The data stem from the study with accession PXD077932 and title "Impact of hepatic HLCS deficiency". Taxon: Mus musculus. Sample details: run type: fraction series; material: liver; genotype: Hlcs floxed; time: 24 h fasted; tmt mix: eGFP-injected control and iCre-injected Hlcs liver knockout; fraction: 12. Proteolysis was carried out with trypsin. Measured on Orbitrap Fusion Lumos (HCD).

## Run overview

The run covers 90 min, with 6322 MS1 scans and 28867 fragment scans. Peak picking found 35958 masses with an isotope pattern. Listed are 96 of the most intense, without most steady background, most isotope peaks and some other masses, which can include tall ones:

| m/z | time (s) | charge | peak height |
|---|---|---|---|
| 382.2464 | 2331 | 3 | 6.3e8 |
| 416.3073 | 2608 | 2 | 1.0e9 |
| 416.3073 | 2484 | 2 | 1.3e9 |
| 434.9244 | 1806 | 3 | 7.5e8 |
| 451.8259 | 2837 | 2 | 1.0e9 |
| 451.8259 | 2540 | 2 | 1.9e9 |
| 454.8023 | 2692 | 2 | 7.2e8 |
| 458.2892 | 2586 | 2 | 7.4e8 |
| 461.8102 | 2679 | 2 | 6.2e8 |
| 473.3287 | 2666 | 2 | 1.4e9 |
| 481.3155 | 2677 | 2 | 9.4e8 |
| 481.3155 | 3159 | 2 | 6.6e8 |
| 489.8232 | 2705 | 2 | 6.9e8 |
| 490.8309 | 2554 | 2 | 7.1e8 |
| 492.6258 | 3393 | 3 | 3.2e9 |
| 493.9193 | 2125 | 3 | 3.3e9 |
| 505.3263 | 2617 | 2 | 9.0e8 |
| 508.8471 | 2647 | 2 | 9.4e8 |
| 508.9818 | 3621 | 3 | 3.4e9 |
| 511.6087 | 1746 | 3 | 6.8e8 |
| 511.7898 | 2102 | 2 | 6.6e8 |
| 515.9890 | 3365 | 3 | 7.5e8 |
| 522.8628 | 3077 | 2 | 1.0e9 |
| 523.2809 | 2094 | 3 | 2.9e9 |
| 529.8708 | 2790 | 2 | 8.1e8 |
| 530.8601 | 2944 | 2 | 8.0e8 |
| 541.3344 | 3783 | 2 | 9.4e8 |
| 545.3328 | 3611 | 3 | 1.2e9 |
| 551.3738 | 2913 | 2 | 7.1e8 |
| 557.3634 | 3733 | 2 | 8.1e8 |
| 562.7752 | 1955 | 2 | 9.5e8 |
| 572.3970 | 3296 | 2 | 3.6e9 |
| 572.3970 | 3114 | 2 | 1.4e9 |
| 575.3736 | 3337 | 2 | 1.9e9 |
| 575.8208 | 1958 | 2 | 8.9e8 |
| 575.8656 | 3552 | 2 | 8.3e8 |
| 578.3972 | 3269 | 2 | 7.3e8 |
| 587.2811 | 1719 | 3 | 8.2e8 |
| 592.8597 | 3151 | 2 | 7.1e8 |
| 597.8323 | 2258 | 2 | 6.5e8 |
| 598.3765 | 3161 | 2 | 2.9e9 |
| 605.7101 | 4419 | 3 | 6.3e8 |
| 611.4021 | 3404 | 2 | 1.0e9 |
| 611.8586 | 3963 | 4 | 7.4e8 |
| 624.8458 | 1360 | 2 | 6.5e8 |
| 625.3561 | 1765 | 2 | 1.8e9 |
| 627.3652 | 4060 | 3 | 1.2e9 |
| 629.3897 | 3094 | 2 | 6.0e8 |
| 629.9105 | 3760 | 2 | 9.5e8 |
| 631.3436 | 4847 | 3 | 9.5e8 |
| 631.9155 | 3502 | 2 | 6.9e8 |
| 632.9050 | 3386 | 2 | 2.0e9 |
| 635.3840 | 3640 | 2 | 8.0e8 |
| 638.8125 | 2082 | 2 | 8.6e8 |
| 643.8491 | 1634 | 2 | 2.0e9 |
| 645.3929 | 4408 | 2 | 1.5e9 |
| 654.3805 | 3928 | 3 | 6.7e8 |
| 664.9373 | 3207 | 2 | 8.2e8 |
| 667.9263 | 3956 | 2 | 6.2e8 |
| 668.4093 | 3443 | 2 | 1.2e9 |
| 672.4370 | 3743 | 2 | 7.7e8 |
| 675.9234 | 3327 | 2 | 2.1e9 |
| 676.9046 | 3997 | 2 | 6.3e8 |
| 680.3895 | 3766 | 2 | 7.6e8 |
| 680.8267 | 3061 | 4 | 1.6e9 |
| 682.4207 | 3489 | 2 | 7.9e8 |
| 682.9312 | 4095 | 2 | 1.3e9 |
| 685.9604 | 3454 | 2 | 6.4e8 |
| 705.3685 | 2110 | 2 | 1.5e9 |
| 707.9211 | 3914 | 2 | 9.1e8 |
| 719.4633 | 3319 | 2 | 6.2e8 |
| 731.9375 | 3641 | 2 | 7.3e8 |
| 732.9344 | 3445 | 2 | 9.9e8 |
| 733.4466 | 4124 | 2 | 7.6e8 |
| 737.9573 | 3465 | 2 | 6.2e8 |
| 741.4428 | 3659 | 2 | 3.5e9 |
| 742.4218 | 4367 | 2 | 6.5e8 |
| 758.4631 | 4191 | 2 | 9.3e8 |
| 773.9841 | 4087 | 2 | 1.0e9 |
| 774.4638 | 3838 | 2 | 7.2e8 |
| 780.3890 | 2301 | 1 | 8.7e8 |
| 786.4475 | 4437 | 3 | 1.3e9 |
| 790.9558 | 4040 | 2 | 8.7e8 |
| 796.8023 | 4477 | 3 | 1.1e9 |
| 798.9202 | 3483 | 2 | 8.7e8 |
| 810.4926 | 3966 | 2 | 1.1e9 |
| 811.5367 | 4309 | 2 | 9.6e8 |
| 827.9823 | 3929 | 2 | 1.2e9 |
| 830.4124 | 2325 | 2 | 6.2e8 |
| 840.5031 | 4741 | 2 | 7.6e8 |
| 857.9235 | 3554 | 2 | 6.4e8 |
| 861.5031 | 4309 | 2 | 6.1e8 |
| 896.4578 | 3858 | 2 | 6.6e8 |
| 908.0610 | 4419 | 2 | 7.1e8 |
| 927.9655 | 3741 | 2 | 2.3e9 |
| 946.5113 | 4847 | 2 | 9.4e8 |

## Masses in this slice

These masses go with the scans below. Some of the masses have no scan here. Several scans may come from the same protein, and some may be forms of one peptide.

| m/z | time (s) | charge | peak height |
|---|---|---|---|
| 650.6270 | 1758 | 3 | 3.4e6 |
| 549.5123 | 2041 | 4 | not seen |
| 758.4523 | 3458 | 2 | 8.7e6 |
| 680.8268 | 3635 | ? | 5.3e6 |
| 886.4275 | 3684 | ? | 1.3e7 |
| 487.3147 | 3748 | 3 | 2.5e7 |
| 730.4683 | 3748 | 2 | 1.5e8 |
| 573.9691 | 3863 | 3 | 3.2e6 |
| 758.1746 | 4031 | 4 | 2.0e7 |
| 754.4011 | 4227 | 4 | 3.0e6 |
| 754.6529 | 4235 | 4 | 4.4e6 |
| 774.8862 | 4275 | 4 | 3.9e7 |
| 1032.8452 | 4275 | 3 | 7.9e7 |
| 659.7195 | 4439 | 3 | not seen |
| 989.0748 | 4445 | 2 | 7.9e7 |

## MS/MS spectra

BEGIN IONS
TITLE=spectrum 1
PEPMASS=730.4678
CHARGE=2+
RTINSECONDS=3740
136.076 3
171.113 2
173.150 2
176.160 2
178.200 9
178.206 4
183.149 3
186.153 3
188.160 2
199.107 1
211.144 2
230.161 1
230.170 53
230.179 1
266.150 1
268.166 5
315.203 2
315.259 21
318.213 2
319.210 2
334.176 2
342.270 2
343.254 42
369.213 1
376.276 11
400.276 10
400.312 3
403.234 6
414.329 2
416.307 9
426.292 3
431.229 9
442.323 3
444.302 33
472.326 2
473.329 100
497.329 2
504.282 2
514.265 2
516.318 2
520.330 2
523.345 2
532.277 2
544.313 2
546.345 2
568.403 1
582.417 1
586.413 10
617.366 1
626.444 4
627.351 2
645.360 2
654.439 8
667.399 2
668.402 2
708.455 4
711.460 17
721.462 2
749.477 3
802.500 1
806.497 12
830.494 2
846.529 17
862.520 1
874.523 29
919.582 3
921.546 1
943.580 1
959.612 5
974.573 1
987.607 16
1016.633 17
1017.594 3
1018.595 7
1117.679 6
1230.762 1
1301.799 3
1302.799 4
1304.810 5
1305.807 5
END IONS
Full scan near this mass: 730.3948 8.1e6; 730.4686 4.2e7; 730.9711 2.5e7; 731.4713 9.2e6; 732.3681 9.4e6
Possible identities:
1. (+229.16)-LTPIGYIPK(+229.16) (almost certain)
Fragment annotation:
473.329 → y2
230.170 → whole tag
343.254 → b1
444.302 → b2
874.523 → b6
315.259 → a1
1016.633 → y7
846.529 → a6
711.460 → b5
987.607 → b7
806.497 → y5
376.276 → y1
586.413 → y3
431.229 → internal-PIGY
416.307 → a2
654.439 → b4
1117.679 → y8
959.612 → a7
268.166 → internal-PIG
626.444 → a4
183.149 → internal-PI-CO
919.582 → y6
426.292 → b2-H2O
749.477 → y4
136.076 → imm(Y)
544.313 → internal-PIGYI
211.144 → internal-PI
523.345 → b3-H2O
334.176 → internal-IGY
721.462 → prec-H2O++
171.113 → internal-IG
369.213 → internal-TPIG
199.107 → internal-TP
568.403 → y3-H2O

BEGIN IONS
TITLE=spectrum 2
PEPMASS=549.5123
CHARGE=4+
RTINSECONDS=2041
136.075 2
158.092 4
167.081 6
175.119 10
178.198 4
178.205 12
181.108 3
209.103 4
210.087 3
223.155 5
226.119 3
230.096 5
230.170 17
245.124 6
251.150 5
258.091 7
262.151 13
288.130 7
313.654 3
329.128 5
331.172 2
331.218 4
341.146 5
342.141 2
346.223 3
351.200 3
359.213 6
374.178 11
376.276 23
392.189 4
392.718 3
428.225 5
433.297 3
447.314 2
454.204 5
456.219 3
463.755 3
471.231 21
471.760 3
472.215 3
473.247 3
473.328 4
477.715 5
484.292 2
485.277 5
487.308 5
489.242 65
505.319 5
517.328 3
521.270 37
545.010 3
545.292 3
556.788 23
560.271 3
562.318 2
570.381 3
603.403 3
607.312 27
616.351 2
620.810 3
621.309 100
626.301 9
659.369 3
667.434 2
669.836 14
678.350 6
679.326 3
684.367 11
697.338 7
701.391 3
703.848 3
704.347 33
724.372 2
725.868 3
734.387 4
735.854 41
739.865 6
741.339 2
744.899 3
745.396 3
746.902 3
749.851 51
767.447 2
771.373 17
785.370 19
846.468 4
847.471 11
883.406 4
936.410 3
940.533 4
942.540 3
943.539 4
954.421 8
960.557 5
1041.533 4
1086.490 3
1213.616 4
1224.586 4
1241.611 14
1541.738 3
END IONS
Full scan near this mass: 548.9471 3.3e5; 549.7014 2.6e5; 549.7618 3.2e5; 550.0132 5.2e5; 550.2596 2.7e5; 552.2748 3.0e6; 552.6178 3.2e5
Possible identities:
1. (+229.16)-EWRPQDAEPC(+57.02)AHP(+15.99)NSR (less likely)
Fragment annotation:
621.309 → b8++
489.242 → y4
749.851 → b10++
521.270 → b6++
556.788 → b7++
471.231 → y4-H2O
785.370 → b11++
230.170 → whole tag
1241.611 → b8
669.836 → b9++
262.151 → y2
684.367 → b3-NH3
175.119 → y1
626.301 → y5
954.421 → y8
258.091 → internal-PC(+57.02)
697.338 → y6
245.124 → y4++
359.213 → b1
477.715 → y8++
230.096 → internal-PC(+57.02)-CO
341.146 → internal-PQD
329.128 → internal-PC(+57.02)A
1224.586 → b8-NH3
1213.616 → a8
331.218 → a1
158.092 → y1-NH3
209.103 → internal-AH
1041.533 → b6
181.108 → internal-AH-CO
936.410 → y8-H2O
545.292 → b2
463.755 → b5++
679.326 → y6-H2O
351.200 → b3++
472.215 → y4-NH3
545.010 → prec-H2O++++
226.119 → internal-PQ
313.654 → y5++
701.391 → b3
741.339 → b10-NH3++

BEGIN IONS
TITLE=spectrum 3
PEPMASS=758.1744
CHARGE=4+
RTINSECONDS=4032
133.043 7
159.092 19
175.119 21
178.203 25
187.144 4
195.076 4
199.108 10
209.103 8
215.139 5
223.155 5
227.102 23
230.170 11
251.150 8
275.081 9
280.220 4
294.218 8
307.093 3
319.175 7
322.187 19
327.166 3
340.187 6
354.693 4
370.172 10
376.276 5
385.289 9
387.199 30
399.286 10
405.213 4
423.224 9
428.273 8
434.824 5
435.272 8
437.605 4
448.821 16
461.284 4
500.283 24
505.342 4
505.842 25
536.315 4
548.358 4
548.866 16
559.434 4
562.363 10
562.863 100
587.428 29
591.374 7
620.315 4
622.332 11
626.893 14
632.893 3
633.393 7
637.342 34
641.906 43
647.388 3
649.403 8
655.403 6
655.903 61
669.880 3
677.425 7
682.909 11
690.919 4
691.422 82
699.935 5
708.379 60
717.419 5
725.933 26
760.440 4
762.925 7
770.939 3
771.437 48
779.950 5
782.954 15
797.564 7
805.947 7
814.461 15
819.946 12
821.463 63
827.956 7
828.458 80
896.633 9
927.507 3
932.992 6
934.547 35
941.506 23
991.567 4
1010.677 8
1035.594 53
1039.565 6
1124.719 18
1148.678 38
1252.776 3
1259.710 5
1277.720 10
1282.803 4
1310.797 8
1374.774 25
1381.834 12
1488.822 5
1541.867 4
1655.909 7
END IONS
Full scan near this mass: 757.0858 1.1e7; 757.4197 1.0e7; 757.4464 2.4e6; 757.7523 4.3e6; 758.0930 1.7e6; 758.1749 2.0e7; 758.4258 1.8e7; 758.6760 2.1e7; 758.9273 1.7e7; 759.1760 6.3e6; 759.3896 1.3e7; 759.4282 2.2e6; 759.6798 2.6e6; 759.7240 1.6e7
Possible identities:
1. (+229.16)-K(+229.16)PLVNNWAC(+57.02)NPELTLIAHLPDR (almost certain)
Fragment annotation:
562.863 → b6++
691.422 → b8++
828.458 → b10++
821.463 → y7
655.903 → b7++
708.379 → y6
1035.594 → y9
771.437 → b9++
1148.678 → y10
934.547 → y8
637.342 → y5
387.199 → y3
587.428 → b1
505.842 → b5++
1374.774 → y12
500.283 → y4
227.102 → internal-PE
941.506 → b12++
175.119 → y1
322.187 → internal-IAH
159.092 → imm(W)
1124.719 → b6
448.821 → b4++
819.946 → b10-NH3++
1381.834 → b8
682.909 → b8-NH3++
230.170 → whole tag
370.172 → y3-NH3
1277.720 → y11
399.286 → b3++
199.108 → internal-PE-CO
896.633 → b4
275.081 → internal-C(+57.02)N
209.103 → internal-AH
251.150 → internal-HL
1010.677 → b5
294.218 → b1++
435.272 → internal-LIAH
1310.797 → b7
133.043 → imm(C(cam))
762.925 → b9-NH3++
1655.909 → b10
797.564 → b3
319.175 → y5++
340.187 → internal-PEL
1039.565 → b14-H2O++
932.992 → b12-NH3++
215.139 → internal-LT
223.155 → internal-HL-CO
1259.710 → y11-H2O
1488.822 → y13
354.693 → y6++
559.434 → a1
620.315 → y5-NH3
187.144 → internal-LT-CO
1282.803 → a7
1541.867 → b9
647.388 → b7-NH3++

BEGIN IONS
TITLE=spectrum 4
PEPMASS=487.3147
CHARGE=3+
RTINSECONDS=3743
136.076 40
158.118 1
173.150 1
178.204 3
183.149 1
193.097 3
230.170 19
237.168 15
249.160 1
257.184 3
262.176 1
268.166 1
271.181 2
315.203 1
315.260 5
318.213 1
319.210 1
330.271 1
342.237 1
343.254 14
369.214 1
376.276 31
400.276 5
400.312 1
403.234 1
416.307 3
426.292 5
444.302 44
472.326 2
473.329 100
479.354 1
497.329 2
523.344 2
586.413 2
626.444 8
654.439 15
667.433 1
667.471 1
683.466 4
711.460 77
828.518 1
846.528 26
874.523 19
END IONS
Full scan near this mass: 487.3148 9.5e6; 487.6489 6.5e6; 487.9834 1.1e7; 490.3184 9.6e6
The same neutral mass as scan 1, in a different charge state and at about the same time. The peaks in common include scan 1's b1, b2, b4, b5, b6, y1, y2 and y3.
Possible identities:
1. (+229.16)-LTPIGYIPK(+229.16) (almost certain)
Fragment annotation:
473.329 → y2
711.460 → b5
444.302 → b2
136.076 → imm(Y)
376.276 → y1
846.528 → a6
874.523 → b6
230.170 → whole tag
237.168 → y2++
654.439 → b4
343.254 → b1
626.444 → a4
315.260 → a1
426.292 → b2-H2O
683.466 → a5
416.307 → a2
523.344 → b3-H2O
586.413 → y3
268.166 → internal-PIG
369.214 → internal-TPIG

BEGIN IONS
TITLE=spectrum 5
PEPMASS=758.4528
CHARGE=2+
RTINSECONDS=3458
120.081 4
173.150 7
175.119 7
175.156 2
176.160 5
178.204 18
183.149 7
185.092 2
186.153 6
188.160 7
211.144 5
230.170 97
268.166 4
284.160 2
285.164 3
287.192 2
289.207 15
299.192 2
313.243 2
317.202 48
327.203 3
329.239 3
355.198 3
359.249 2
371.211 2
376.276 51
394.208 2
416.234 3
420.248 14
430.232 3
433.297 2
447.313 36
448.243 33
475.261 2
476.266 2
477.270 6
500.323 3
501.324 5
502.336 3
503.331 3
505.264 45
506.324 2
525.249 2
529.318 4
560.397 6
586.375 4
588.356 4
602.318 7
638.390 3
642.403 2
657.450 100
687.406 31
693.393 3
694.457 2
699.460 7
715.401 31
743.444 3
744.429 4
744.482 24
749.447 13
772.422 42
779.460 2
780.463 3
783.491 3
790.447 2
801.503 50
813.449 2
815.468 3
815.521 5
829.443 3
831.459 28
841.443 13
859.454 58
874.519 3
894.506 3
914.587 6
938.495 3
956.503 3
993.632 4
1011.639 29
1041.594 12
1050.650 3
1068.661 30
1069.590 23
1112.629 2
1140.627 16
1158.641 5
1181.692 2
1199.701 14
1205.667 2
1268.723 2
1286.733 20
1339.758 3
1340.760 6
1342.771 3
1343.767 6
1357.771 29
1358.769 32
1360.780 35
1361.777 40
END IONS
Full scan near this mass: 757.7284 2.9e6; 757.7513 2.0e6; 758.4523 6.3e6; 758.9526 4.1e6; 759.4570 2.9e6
Possible identities:
1. (+229.16)-SMGPLGSPLAK(+229.16) (almost certain)
Fragment annotation:
657.450 → y4
230.170 → whole tag
859.454 → b7
376.276 → y1
801.503 → y6
317.202 → b1
505.264 → b3
772.422 → b6
447.313 → y2
448.243 → b2
715.401 → b5
687.406 → a5
1068.661 → y9
1011.639 → y8
831.459 → a7
744.482 → y5
1069.590 → b9
1140.627 → b10
289.207 → a1
1199.701 → y10
420.248 → a2
841.443 → b7-H2O
749.447 → prec-H2O++
1041.594 → a9
183.149 → internal-PL-CO
602.318 → b4
477.270 → a3
560.397 → y3
914.587 → y7
211.144 → internal-PL
268.166 → internal-GPL
993.632 → y8-H2O
744.429 → a6
355.198 → internal-PLGS
430.232 → b2-H2O
1050.650 → y9-H2O
783.491 → y6-H2O
956.503 → b8
938.495 → b8-H2O
1181.692 → y10-H2O
506.324 → y8++
359.249 → y1-NH3
185.092 → internal-SP
1112.629 → a10

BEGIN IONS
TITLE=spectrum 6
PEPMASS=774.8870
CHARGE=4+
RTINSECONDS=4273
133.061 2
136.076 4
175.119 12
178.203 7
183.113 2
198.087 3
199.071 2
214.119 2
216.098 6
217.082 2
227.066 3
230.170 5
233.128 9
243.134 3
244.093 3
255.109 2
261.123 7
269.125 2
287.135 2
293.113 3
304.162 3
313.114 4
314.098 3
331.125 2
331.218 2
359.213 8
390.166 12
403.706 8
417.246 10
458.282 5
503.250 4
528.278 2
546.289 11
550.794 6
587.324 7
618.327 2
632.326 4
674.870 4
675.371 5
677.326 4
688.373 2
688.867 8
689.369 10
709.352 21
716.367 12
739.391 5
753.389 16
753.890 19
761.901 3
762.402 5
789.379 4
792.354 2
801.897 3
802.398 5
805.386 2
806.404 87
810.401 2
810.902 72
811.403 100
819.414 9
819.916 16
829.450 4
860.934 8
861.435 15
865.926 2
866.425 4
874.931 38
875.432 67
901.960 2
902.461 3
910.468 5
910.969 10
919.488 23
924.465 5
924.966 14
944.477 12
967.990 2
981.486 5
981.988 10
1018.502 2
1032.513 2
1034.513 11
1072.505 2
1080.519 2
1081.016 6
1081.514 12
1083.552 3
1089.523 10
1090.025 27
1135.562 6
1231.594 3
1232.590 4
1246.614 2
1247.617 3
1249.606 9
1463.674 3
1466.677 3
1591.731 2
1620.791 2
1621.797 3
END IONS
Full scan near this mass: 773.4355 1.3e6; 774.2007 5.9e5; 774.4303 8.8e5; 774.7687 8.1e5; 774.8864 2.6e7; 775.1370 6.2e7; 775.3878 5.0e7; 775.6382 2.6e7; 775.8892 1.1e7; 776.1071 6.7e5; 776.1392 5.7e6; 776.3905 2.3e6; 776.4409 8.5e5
Possible identities:
1. (+229.16)-EVEEIDRYLEDQVNTDLPYEIER (almost certain)
Fragment annotation:
811.403 → b11++ isotope
806.404 → y6
810.902 → b11++
875.432 → b12++ isotope
874.931 → b12++
919.488 → y7
709.352 → y5
753.890 → b10++ isotope
753.389 → b10++
716.367 → b4
1081.514 → b16-NH3++ isotope
175.119 → y1
390.166 → internal-PYE
944.477 → b6
1034.513 → y8
546.289 → y4
981.988 → b14++ isotope
689.369 → b9++ isotope
1089.523 → b16++
417.246 → y3
233.128 → internal-PY-CO
1249.606 → y10
359.213 → b1
403.706 → y6++
688.867 → b9++
587.324 → b3
261.123 → internal-PY
1081.016 → b16-NH3++
1135.562 → y9
216.098 → internal-NT
550.794 → b7++
924.465 → b13++
802.398 → b11-H2O++ isotope
230.170 → whole tag
458.282 → b2
981.486 → b14++
1232.590 → y10-NH3
789.379 → y6-NH3
632.326 → b8++
503.250 → internal-LPYE
136.076 → imm(Y)
829.450 → b5
866.425 → b12-NH3++
313.114 → internal-NTD-H2O
1083.552 → b7-NH3
801.897 → b11-H2O++
1247.617 → b8-NH3 isotope
902.461 → y7-NH3
244.093 → internal-DQ
304.162 → y2
293.113 → internal-YE
1621.797 → b11 isotope
198.087 → internal-NT-H2O
243.134 → internal-EI
1231.594 → y10-H2O
331.125 → internal-NTD
287.135 → y2-NH3
199.071 → internal-TD-H2O
1246.614 → b8-NH3
865.926 → b12-H2O++
688.373 → a4
331.218 → a1
528.278 → y4-H2O
217.082 → internal-TD
214.119 → internal-VN
1620.791 → b11
1080.519 → b16-H2O++

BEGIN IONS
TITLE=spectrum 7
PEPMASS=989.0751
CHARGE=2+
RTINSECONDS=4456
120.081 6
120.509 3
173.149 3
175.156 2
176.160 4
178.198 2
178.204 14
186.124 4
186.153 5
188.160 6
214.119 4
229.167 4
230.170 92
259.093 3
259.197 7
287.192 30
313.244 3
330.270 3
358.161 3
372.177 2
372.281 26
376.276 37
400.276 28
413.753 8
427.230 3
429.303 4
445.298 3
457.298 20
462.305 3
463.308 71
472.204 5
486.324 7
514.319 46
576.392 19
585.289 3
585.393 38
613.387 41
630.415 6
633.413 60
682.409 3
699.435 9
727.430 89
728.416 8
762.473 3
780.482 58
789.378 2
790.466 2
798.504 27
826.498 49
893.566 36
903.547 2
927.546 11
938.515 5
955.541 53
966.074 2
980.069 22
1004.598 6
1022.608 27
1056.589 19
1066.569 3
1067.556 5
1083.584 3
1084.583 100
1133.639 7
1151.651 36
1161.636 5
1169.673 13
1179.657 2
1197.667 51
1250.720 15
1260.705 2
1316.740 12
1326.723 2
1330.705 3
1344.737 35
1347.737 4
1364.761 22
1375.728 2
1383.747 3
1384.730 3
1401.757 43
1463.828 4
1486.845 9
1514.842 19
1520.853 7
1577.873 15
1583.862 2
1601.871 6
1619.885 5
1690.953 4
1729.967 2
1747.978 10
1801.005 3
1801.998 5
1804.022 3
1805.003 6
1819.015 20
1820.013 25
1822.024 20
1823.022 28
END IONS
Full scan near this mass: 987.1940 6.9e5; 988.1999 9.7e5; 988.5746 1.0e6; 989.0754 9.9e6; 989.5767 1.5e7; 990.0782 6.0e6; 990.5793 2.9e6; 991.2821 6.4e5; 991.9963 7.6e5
Possible identities:
1. (+229.16)-GLGGVNVEELFGISK(+229.16) (almost certain)
Fragment annotation:
1084.583 → b9
230.170 → whole tag
727.430 → b6
463.308 → y2
633.413 → y4
780.482 → y5
955.541 → b8
1197.667 → b10
826.498 → b7
514.319 → b4
1401.757 → b12
613.387 → b5
585.393 → a5
376.276 → y1
1151.651 → y8
893.566 → y6
1344.737 → b11
287.192 → b1
400.276 → b2
1022.608 → y7
798.504 → a7
372.281 → a2
1364.761 → y10
980.069 → prec-H2O++
457.298 → b3
1056.589 → a9
576.392 → y3
1514.842 → b13
1250.720 → y9
1577.873 → y13
1169.673 → a10
1316.740 → a11
927.546 → a8
699.435 → a6
1486.845 → a13
1520.853 → y12
1133.639 → y8-H2O
486.324 → a4
259.197 → a1
1601.871 → b14
120.081 → imm(F)
1004.598 → y7-H2O
1067.556 → b9-NH3
472.204 → internal-NVEE
938.515 → b8-NH3
1347.737 → y10-NH3
1463.828 → y11
214.119 → internal-VN
186.124 → internal-VN-CO
1690.953 → y14
429.303 → a3
1383.747 → b12-H2O
1066.569 → b9-H2O
259.093 → internal-EE
762.473 → y5-H2O
1384.730 → b12-NH3
358.161 → internal-VEE
445.298 → y2-H2O
1583.862 → b14-H2O
1179.657 → b10-H2O
1326.723 → b11-H2O
372.177 → internal-EEL

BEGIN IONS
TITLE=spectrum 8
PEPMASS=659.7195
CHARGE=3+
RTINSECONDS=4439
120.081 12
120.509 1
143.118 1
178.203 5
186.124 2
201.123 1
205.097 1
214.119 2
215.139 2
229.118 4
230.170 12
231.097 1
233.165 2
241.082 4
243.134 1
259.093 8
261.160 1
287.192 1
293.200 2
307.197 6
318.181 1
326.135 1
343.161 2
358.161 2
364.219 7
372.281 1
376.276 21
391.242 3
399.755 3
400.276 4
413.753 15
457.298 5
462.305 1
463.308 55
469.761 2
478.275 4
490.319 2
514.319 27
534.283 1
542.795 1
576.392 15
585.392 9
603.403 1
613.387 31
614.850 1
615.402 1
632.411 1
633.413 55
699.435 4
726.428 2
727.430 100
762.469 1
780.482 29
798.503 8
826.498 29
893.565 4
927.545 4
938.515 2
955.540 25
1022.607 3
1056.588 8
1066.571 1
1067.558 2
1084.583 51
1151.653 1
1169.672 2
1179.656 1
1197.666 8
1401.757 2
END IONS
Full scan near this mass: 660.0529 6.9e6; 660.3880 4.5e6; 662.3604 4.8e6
The same neutral mass as scan 7, in a different charge state and at about the same time. Shared peaks include that scan's y1, y2, y3, y4, y5, y6, y7 and y8.
Possible identities:
1. (+229.16)-GLGGVNVEELFGISK(+229.16) (almost certain)
Fragment annotation:
727.430 → b6
463.308 → y2
633.413 → y4
1084.583 → b9
613.387 → b5
826.498 → b7
780.482 → y5
514.319 → b4
955.540 → b8
376.276 → y1
576.392 → y3
230.170 → whole tag
120.081 → imm(F)
585.392 → a5
1056.588 → a9
798.503 → a7
259.093 → internal-EE
1197.666 → b10
457.298 → b3
241.082 → internal-EE-H2O
893.565 → y6
699.435 → a6
229.118 → internal-VE
400.276 → b2
927.545 → a8
1022.607 → y7
233.165 → internal-LF-CO
214.119 → internal-VN
186.124 → internal-VN-CO
358.161 → internal-VEE
1067.558 → b9-NH3
1401.757 → b12
1169.672 → a10
938.515 → b8-NH3
343.161 → internal-NVE
215.139 → internal-EL-CO
287.192 → b1
1066.571 → b9-H2O
1151.653 → y8
201.123 → internal-IS
372.281 → a2
318.181 → internal-LFG
205.097 → internal-FG
1179.656 → b10-H2O
261.160 → internal-LF
231.097 → internal-EE-CO
615.402 → y4-H2O
243.134 → internal-EL
762.469 → y5-H2O

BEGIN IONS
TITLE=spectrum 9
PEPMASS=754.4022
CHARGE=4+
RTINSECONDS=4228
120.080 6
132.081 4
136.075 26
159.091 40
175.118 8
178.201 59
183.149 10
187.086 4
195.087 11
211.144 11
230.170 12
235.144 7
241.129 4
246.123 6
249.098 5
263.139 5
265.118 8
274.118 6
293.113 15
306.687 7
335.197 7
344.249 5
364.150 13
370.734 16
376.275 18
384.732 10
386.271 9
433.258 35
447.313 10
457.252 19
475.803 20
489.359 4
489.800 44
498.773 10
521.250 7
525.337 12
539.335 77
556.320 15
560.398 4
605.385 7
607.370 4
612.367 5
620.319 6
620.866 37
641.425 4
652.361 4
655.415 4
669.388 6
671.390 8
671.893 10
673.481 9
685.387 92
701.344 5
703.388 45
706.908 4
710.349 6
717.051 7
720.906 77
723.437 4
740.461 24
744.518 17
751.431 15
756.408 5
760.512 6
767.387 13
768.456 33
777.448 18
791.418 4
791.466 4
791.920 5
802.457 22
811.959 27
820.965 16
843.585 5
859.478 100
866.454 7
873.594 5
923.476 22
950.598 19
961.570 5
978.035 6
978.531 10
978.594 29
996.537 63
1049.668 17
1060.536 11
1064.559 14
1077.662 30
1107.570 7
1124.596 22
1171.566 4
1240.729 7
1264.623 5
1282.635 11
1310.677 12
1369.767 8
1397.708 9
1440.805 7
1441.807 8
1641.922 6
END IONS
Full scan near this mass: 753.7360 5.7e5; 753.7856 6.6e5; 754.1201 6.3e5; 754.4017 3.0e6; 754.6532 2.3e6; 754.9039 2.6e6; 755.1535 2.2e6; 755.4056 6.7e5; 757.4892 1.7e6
Possible identities:
1. (+229.16)-RPEGVPLVYEALSWQHGVFVGAAM(+15.99)R (almost certain)
Fragment annotation:
859.478 → y9-CH4SO
685.387 → b10++
539.335 → b8++
720.906 → b11++
996.537 → y10-CH4SO
703.388 → y7-CH4SO
489.800 → b7++
159.091 → imm(W)
620.866 → b9++
433.258 → b6++
768.456 → b5
1077.662 → b8
978.594 → b7
811.959 → b13-H2O++
136.075 → imm(Y)
740.461 → a5
923.476 → y9
802.457 → y8-CH4SO
1124.596 → y11-CH4SO
950.598 → a7
457.252 → y5-CH4SO
777.448 → b12++
1049.668 → a8
820.965 → b13++
556.320 → y6-CH4SO
751.431 → b5-NH3
293.113 → internal-YE
767.387 → y7
364.150 → internal-YEA
1310.677 → y12-CH4SO
230.170 → whole tag
1060.536 → y10
195.087 → internal-HG
211.144 → internal-PL
978.531 → b15++ isotope
384.732 → b5++
183.149 → internal-PL-CO
1397.708 → y13-CH4SO
386.271 → b1
175.118 → y1
265.118 → internal-YE-CO
1441.807 → b11 isotope
1369.767 → b10
1240.729 → b9
717.051 → b17+++
1440.805 → b11
866.454 → y8
521.250 → y5
335.197 → b4++
306.687 → b3++
235.144 → internal-VY-CO
274.118 → internal-SW
246.123 → internal-SW-CO
978.035 → b15++
620.319 → y6
669.388 → b4
120.080 → imm(F)
263.139 → internal-VY
961.570 → b7-NH3
612.367 → b3
1171.566 → y11-NH3
652.361 → b4-NH3

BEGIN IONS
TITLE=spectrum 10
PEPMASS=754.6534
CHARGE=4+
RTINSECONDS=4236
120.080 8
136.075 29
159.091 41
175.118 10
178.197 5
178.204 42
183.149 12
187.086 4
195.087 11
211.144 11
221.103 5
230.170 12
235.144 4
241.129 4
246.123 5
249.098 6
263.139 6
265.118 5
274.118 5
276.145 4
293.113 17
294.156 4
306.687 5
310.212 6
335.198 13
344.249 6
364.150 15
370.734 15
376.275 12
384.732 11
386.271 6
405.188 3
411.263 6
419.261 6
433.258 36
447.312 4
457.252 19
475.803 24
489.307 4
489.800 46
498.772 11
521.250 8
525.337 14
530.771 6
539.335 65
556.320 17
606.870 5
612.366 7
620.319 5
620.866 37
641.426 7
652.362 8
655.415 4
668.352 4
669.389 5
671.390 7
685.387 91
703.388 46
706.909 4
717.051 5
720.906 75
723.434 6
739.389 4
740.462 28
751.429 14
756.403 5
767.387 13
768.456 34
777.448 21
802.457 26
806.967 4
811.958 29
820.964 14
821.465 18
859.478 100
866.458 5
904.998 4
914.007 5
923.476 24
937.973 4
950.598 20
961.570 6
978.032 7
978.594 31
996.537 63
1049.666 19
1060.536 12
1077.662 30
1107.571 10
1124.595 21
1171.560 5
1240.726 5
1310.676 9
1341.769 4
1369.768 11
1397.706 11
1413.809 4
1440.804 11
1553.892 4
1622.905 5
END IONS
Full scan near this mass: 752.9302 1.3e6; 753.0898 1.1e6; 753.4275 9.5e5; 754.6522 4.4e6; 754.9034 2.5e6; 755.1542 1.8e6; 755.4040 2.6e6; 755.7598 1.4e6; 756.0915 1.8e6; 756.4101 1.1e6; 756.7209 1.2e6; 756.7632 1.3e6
Possible identities:
1. (+229.16)-RPEGVPLVYEALSWQHGVFVGAAM(+15.99)R as its M+1 isotope (almost certain)
Fragment annotation:
859.478 → y9-CH4SO
685.387 → b10++
720.906 → b11++
539.335 → b8++
996.537 → y10-CH4SO
489.800 → b7++
703.388 → y7-CH4SO
159.091 → imm(W)
620.866 → b9++
433.258 → b6++
768.456 → b5
978.594 → b7
1077.662 → b8
811.958 → b13-H2O++
136.075 → imm(Y)
740.462 → a5
802.457 → y8-CH4SO
923.476 → y9
777.448 → b12++
1124.595 → y11-CH4SO
950.598 → a7
1049.666 → a8
457.252 → y5-CH4SO
821.465 → b13++ isotope
556.320 → y6-CH4SO
293.113 → internal-YE
364.150 → internal-YEA
820.964 → b13++
751.429 → b5-NH3
767.387 → y7
335.198 → b4++
1060.536 → y10
230.170 → whole tag
183.149 → internal-PL-CO
1369.768 → b10
498.772 → y10-CH4SO++
1397.706 → y13-CH4SO
1440.804 → b11
195.087 → internal-HG
384.732 → b5++
211.144 → internal-PL
175.118 → y1
1310.676 → y12-CH4SO
652.362 → b4-NH3
120.080 → imm(F)
521.250 → y5
978.032 → b15++
612.366 → b3
386.271 → b1
310.212 → internal-VPL
530.771 → y10++
263.139 → internal-VY
961.570 → b7-NH3
246.123 → internal-SW-CO
866.458 → y8
1240.726 → b9
265.118 → internal-YE-CO
717.051 → b17+++
669.389 → b4
1171.560 → y11-NH3
620.319 → y6
1622.905 → b13-H2O
274.118 → internal-SW
306.687 → b3++
914.007 → b14++
1341.769 → a10
1553.892 → b12
294.156 → internal-HGV
235.144 → internal-VY-CO
904.998 → b14-H2O++

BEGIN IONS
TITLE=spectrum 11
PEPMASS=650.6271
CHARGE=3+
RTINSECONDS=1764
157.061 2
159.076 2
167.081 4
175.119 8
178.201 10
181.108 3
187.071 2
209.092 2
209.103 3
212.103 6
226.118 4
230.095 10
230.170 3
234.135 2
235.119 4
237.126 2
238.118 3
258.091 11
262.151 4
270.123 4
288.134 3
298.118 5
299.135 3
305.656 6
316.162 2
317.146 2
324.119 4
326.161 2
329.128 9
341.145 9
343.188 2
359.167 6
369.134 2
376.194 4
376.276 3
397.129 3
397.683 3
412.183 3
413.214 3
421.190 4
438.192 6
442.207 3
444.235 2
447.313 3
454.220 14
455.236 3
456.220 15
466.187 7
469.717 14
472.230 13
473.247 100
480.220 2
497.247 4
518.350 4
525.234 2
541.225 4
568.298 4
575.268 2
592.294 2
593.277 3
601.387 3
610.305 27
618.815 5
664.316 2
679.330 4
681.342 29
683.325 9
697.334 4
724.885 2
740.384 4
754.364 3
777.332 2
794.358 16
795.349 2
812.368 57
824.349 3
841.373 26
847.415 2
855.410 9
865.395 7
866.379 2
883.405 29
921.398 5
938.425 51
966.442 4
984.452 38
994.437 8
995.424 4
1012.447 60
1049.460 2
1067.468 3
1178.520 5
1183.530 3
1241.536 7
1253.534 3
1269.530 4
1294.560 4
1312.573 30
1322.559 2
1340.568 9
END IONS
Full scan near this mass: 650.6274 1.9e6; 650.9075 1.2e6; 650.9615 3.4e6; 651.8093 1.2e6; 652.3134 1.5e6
Possible identities:
1. EWRPQDAEPC(+57.02)AHPNSR (almost certain)
Fragment annotation:
473.247 → y4
1012.447 → b8
812.368 → b6
938.425 → y8
984.452 → a8
1312.573 → a11
681.342 → y6
883.405 → b7
610.305 → y5
841.373 → y7
794.358 → b6-H2O
456.220 → y4-NH3
469.717 → y8++
454.220 → b3-H2O
472.230 → b3
258.091 → internal-PC(+57.02)
230.095 → internal-PC(+57.02)-CO
1340.568 → b11
341.145 → internal-PQD
855.410 → a7
329.128 → internal-PC(+57.02)A
994.437 → b8-H2O
175.119 → y1
1241.536 → a10
466.187 → internal-PC(+57.02)AH
865.395 → b7-H2O
305.656 → y5++
359.167 → y3-NH3
212.103 → internal-PN
921.398 → y8-NH3
298.118 → b2-H2O
568.298 → internal-WRPQ
421.190 → y7++
1269.530 → b10
541.225 → internal-PQDAE
995.424 → b8-NH3
376.194 → y3
679.330 → b5-H2O
235.119 → internal-HP
226.118 → internal-PQ
262.151 → y2
497.247 → internal-RPQD
1067.468 → y9
442.207 → b7++
412.183 → y7-H2O++
397.683 → b6-H2O++
299.135 → internal-PNS
455.236 → y4-H2O
824.349 → y7-NH3
1253.534 → y11
181.108 → internal-AH-CO
288.134 → a2
209.103 → internal-AH
593.277 → y5-NH3
866.379 → b7-NH3
795.349 → b6-NH3
369.134 → internal-C(+57.02)AH
237.126 → y4++
592.294 → y5-H2O
159.076 → internal-DA-CO
1049.460 → y9-H2O
444.235 → a3
664.316 → y6-NH3
343.188 → internal-WR
187.071 → internal-DA
1322.559 → b11-H2O
525.234 → y9-H2O++

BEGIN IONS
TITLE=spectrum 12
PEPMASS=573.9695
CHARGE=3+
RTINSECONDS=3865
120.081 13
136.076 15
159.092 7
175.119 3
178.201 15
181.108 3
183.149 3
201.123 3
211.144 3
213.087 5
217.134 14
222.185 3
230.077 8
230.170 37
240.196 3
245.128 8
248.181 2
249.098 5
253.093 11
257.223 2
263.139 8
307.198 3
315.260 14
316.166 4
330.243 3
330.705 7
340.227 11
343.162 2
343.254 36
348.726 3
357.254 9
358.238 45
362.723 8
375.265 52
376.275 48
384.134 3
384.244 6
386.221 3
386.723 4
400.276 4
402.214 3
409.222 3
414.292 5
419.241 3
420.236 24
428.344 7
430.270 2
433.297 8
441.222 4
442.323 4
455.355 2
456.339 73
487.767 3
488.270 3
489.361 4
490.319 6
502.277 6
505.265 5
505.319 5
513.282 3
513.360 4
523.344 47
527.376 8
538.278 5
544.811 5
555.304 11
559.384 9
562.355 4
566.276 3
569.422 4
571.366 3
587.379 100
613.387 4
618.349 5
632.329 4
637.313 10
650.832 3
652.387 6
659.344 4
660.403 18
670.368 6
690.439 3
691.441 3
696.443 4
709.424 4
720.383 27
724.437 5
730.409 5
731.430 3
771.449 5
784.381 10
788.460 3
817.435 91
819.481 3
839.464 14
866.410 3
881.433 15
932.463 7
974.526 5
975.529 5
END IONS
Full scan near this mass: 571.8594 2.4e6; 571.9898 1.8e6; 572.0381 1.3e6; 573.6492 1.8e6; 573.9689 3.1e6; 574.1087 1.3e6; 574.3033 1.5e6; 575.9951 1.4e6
Possible identities:
1. (+229.16)-IIMHDPFAM(+15.99)RPF (almost certain)
Fragment annotation:
587.379 → b3
817.435 → y7-CH4SO
456.339 → b2
230.170 → whole tag
343.254 → b1
720.383 → b10-H2O++
420.236 → b5++
881.433 → y7
839.464 → b5
315.260 → a1
120.081 → imm(F)
784.381 → y6
637.313 → y5
559.384 → a3
245.128 → y2-H2O
362.723 → b4++
263.139 → y2
932.463 → y8-CH4SO
428.344 → a2
502.277 → y4-CH4SO
724.437 → b4
696.443 → a4
316.166 → internal-PFA
441.222 → y7++
384.134 → internal-MHD
419.241 → y3
402.214 → y3-NH3
566.276 → y4
409.222 → y7-CH4SO++

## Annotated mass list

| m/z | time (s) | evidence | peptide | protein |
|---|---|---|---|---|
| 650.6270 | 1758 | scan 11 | EWRPQDAEPC(+57.02)AHPNSR | Pck1 |
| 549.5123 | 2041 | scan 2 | (+229.16)-EWRPQDAEPC(+57.02)AHP(+15.99)NSR (only a guess) | Pck1, if the peptide is right |
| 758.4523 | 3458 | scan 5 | (+229.16)-SMGPLGSPLAK(+229.16) | Pck1 |
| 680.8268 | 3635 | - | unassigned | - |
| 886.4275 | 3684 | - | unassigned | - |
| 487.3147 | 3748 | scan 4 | (+229.16)-LTPIGYIPK(+229.16) | Pck1 |
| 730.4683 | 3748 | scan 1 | (+229.16)-LTPIGYIPK(+229.16) | Pck1 |
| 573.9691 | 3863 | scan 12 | (+229.16)-IIMHDPFAM(+15.99)RPF | Pck1 |
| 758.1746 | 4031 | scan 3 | (+229.16)-K(+229.16)PLVNNWAC(+57.02)NPELTLIAHLPDR | Pck1 |
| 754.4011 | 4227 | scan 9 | (+229.16)-RPEGVPLVYEALSWQHGVFVGAAM(+15.99)R | Pck1 |
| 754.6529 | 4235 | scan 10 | (+229.16)-RPEGVPLVYEALSWQHGVFVGAAM(+15.99)R as its M+1 isotope | Pck1 |
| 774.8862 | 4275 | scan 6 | (+229.16)-EVEEIDRYLEDQVNTDLPYEIER | Pck1 |
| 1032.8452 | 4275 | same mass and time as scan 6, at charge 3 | (+229.16)-EVEEIDRYLEDQVNTDLPYEIER | Pck1 |
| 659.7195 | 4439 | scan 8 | (+229.16)-GLGGVNVEELFGISK(+229.16) | Pck1 |
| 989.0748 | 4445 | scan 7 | (+229.16)-GLGGVNVEELFGISK(+229.16) | Pck1 |

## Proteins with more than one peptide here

- Scans 1, 3, 4, 5, 6, 7, 8, 9, 10, 11 and 12: 8 peptides of Phosphoenolpyruvate carboxykinase, cytosolic [GTP] (Pck1, Q9Z2V4). These scans cover residues 145-155, 204-225, 390-405, 437-461, 474-485, 552-560, 568-582 and 588-610 of its 622 residues. Scan 2 may belong here too.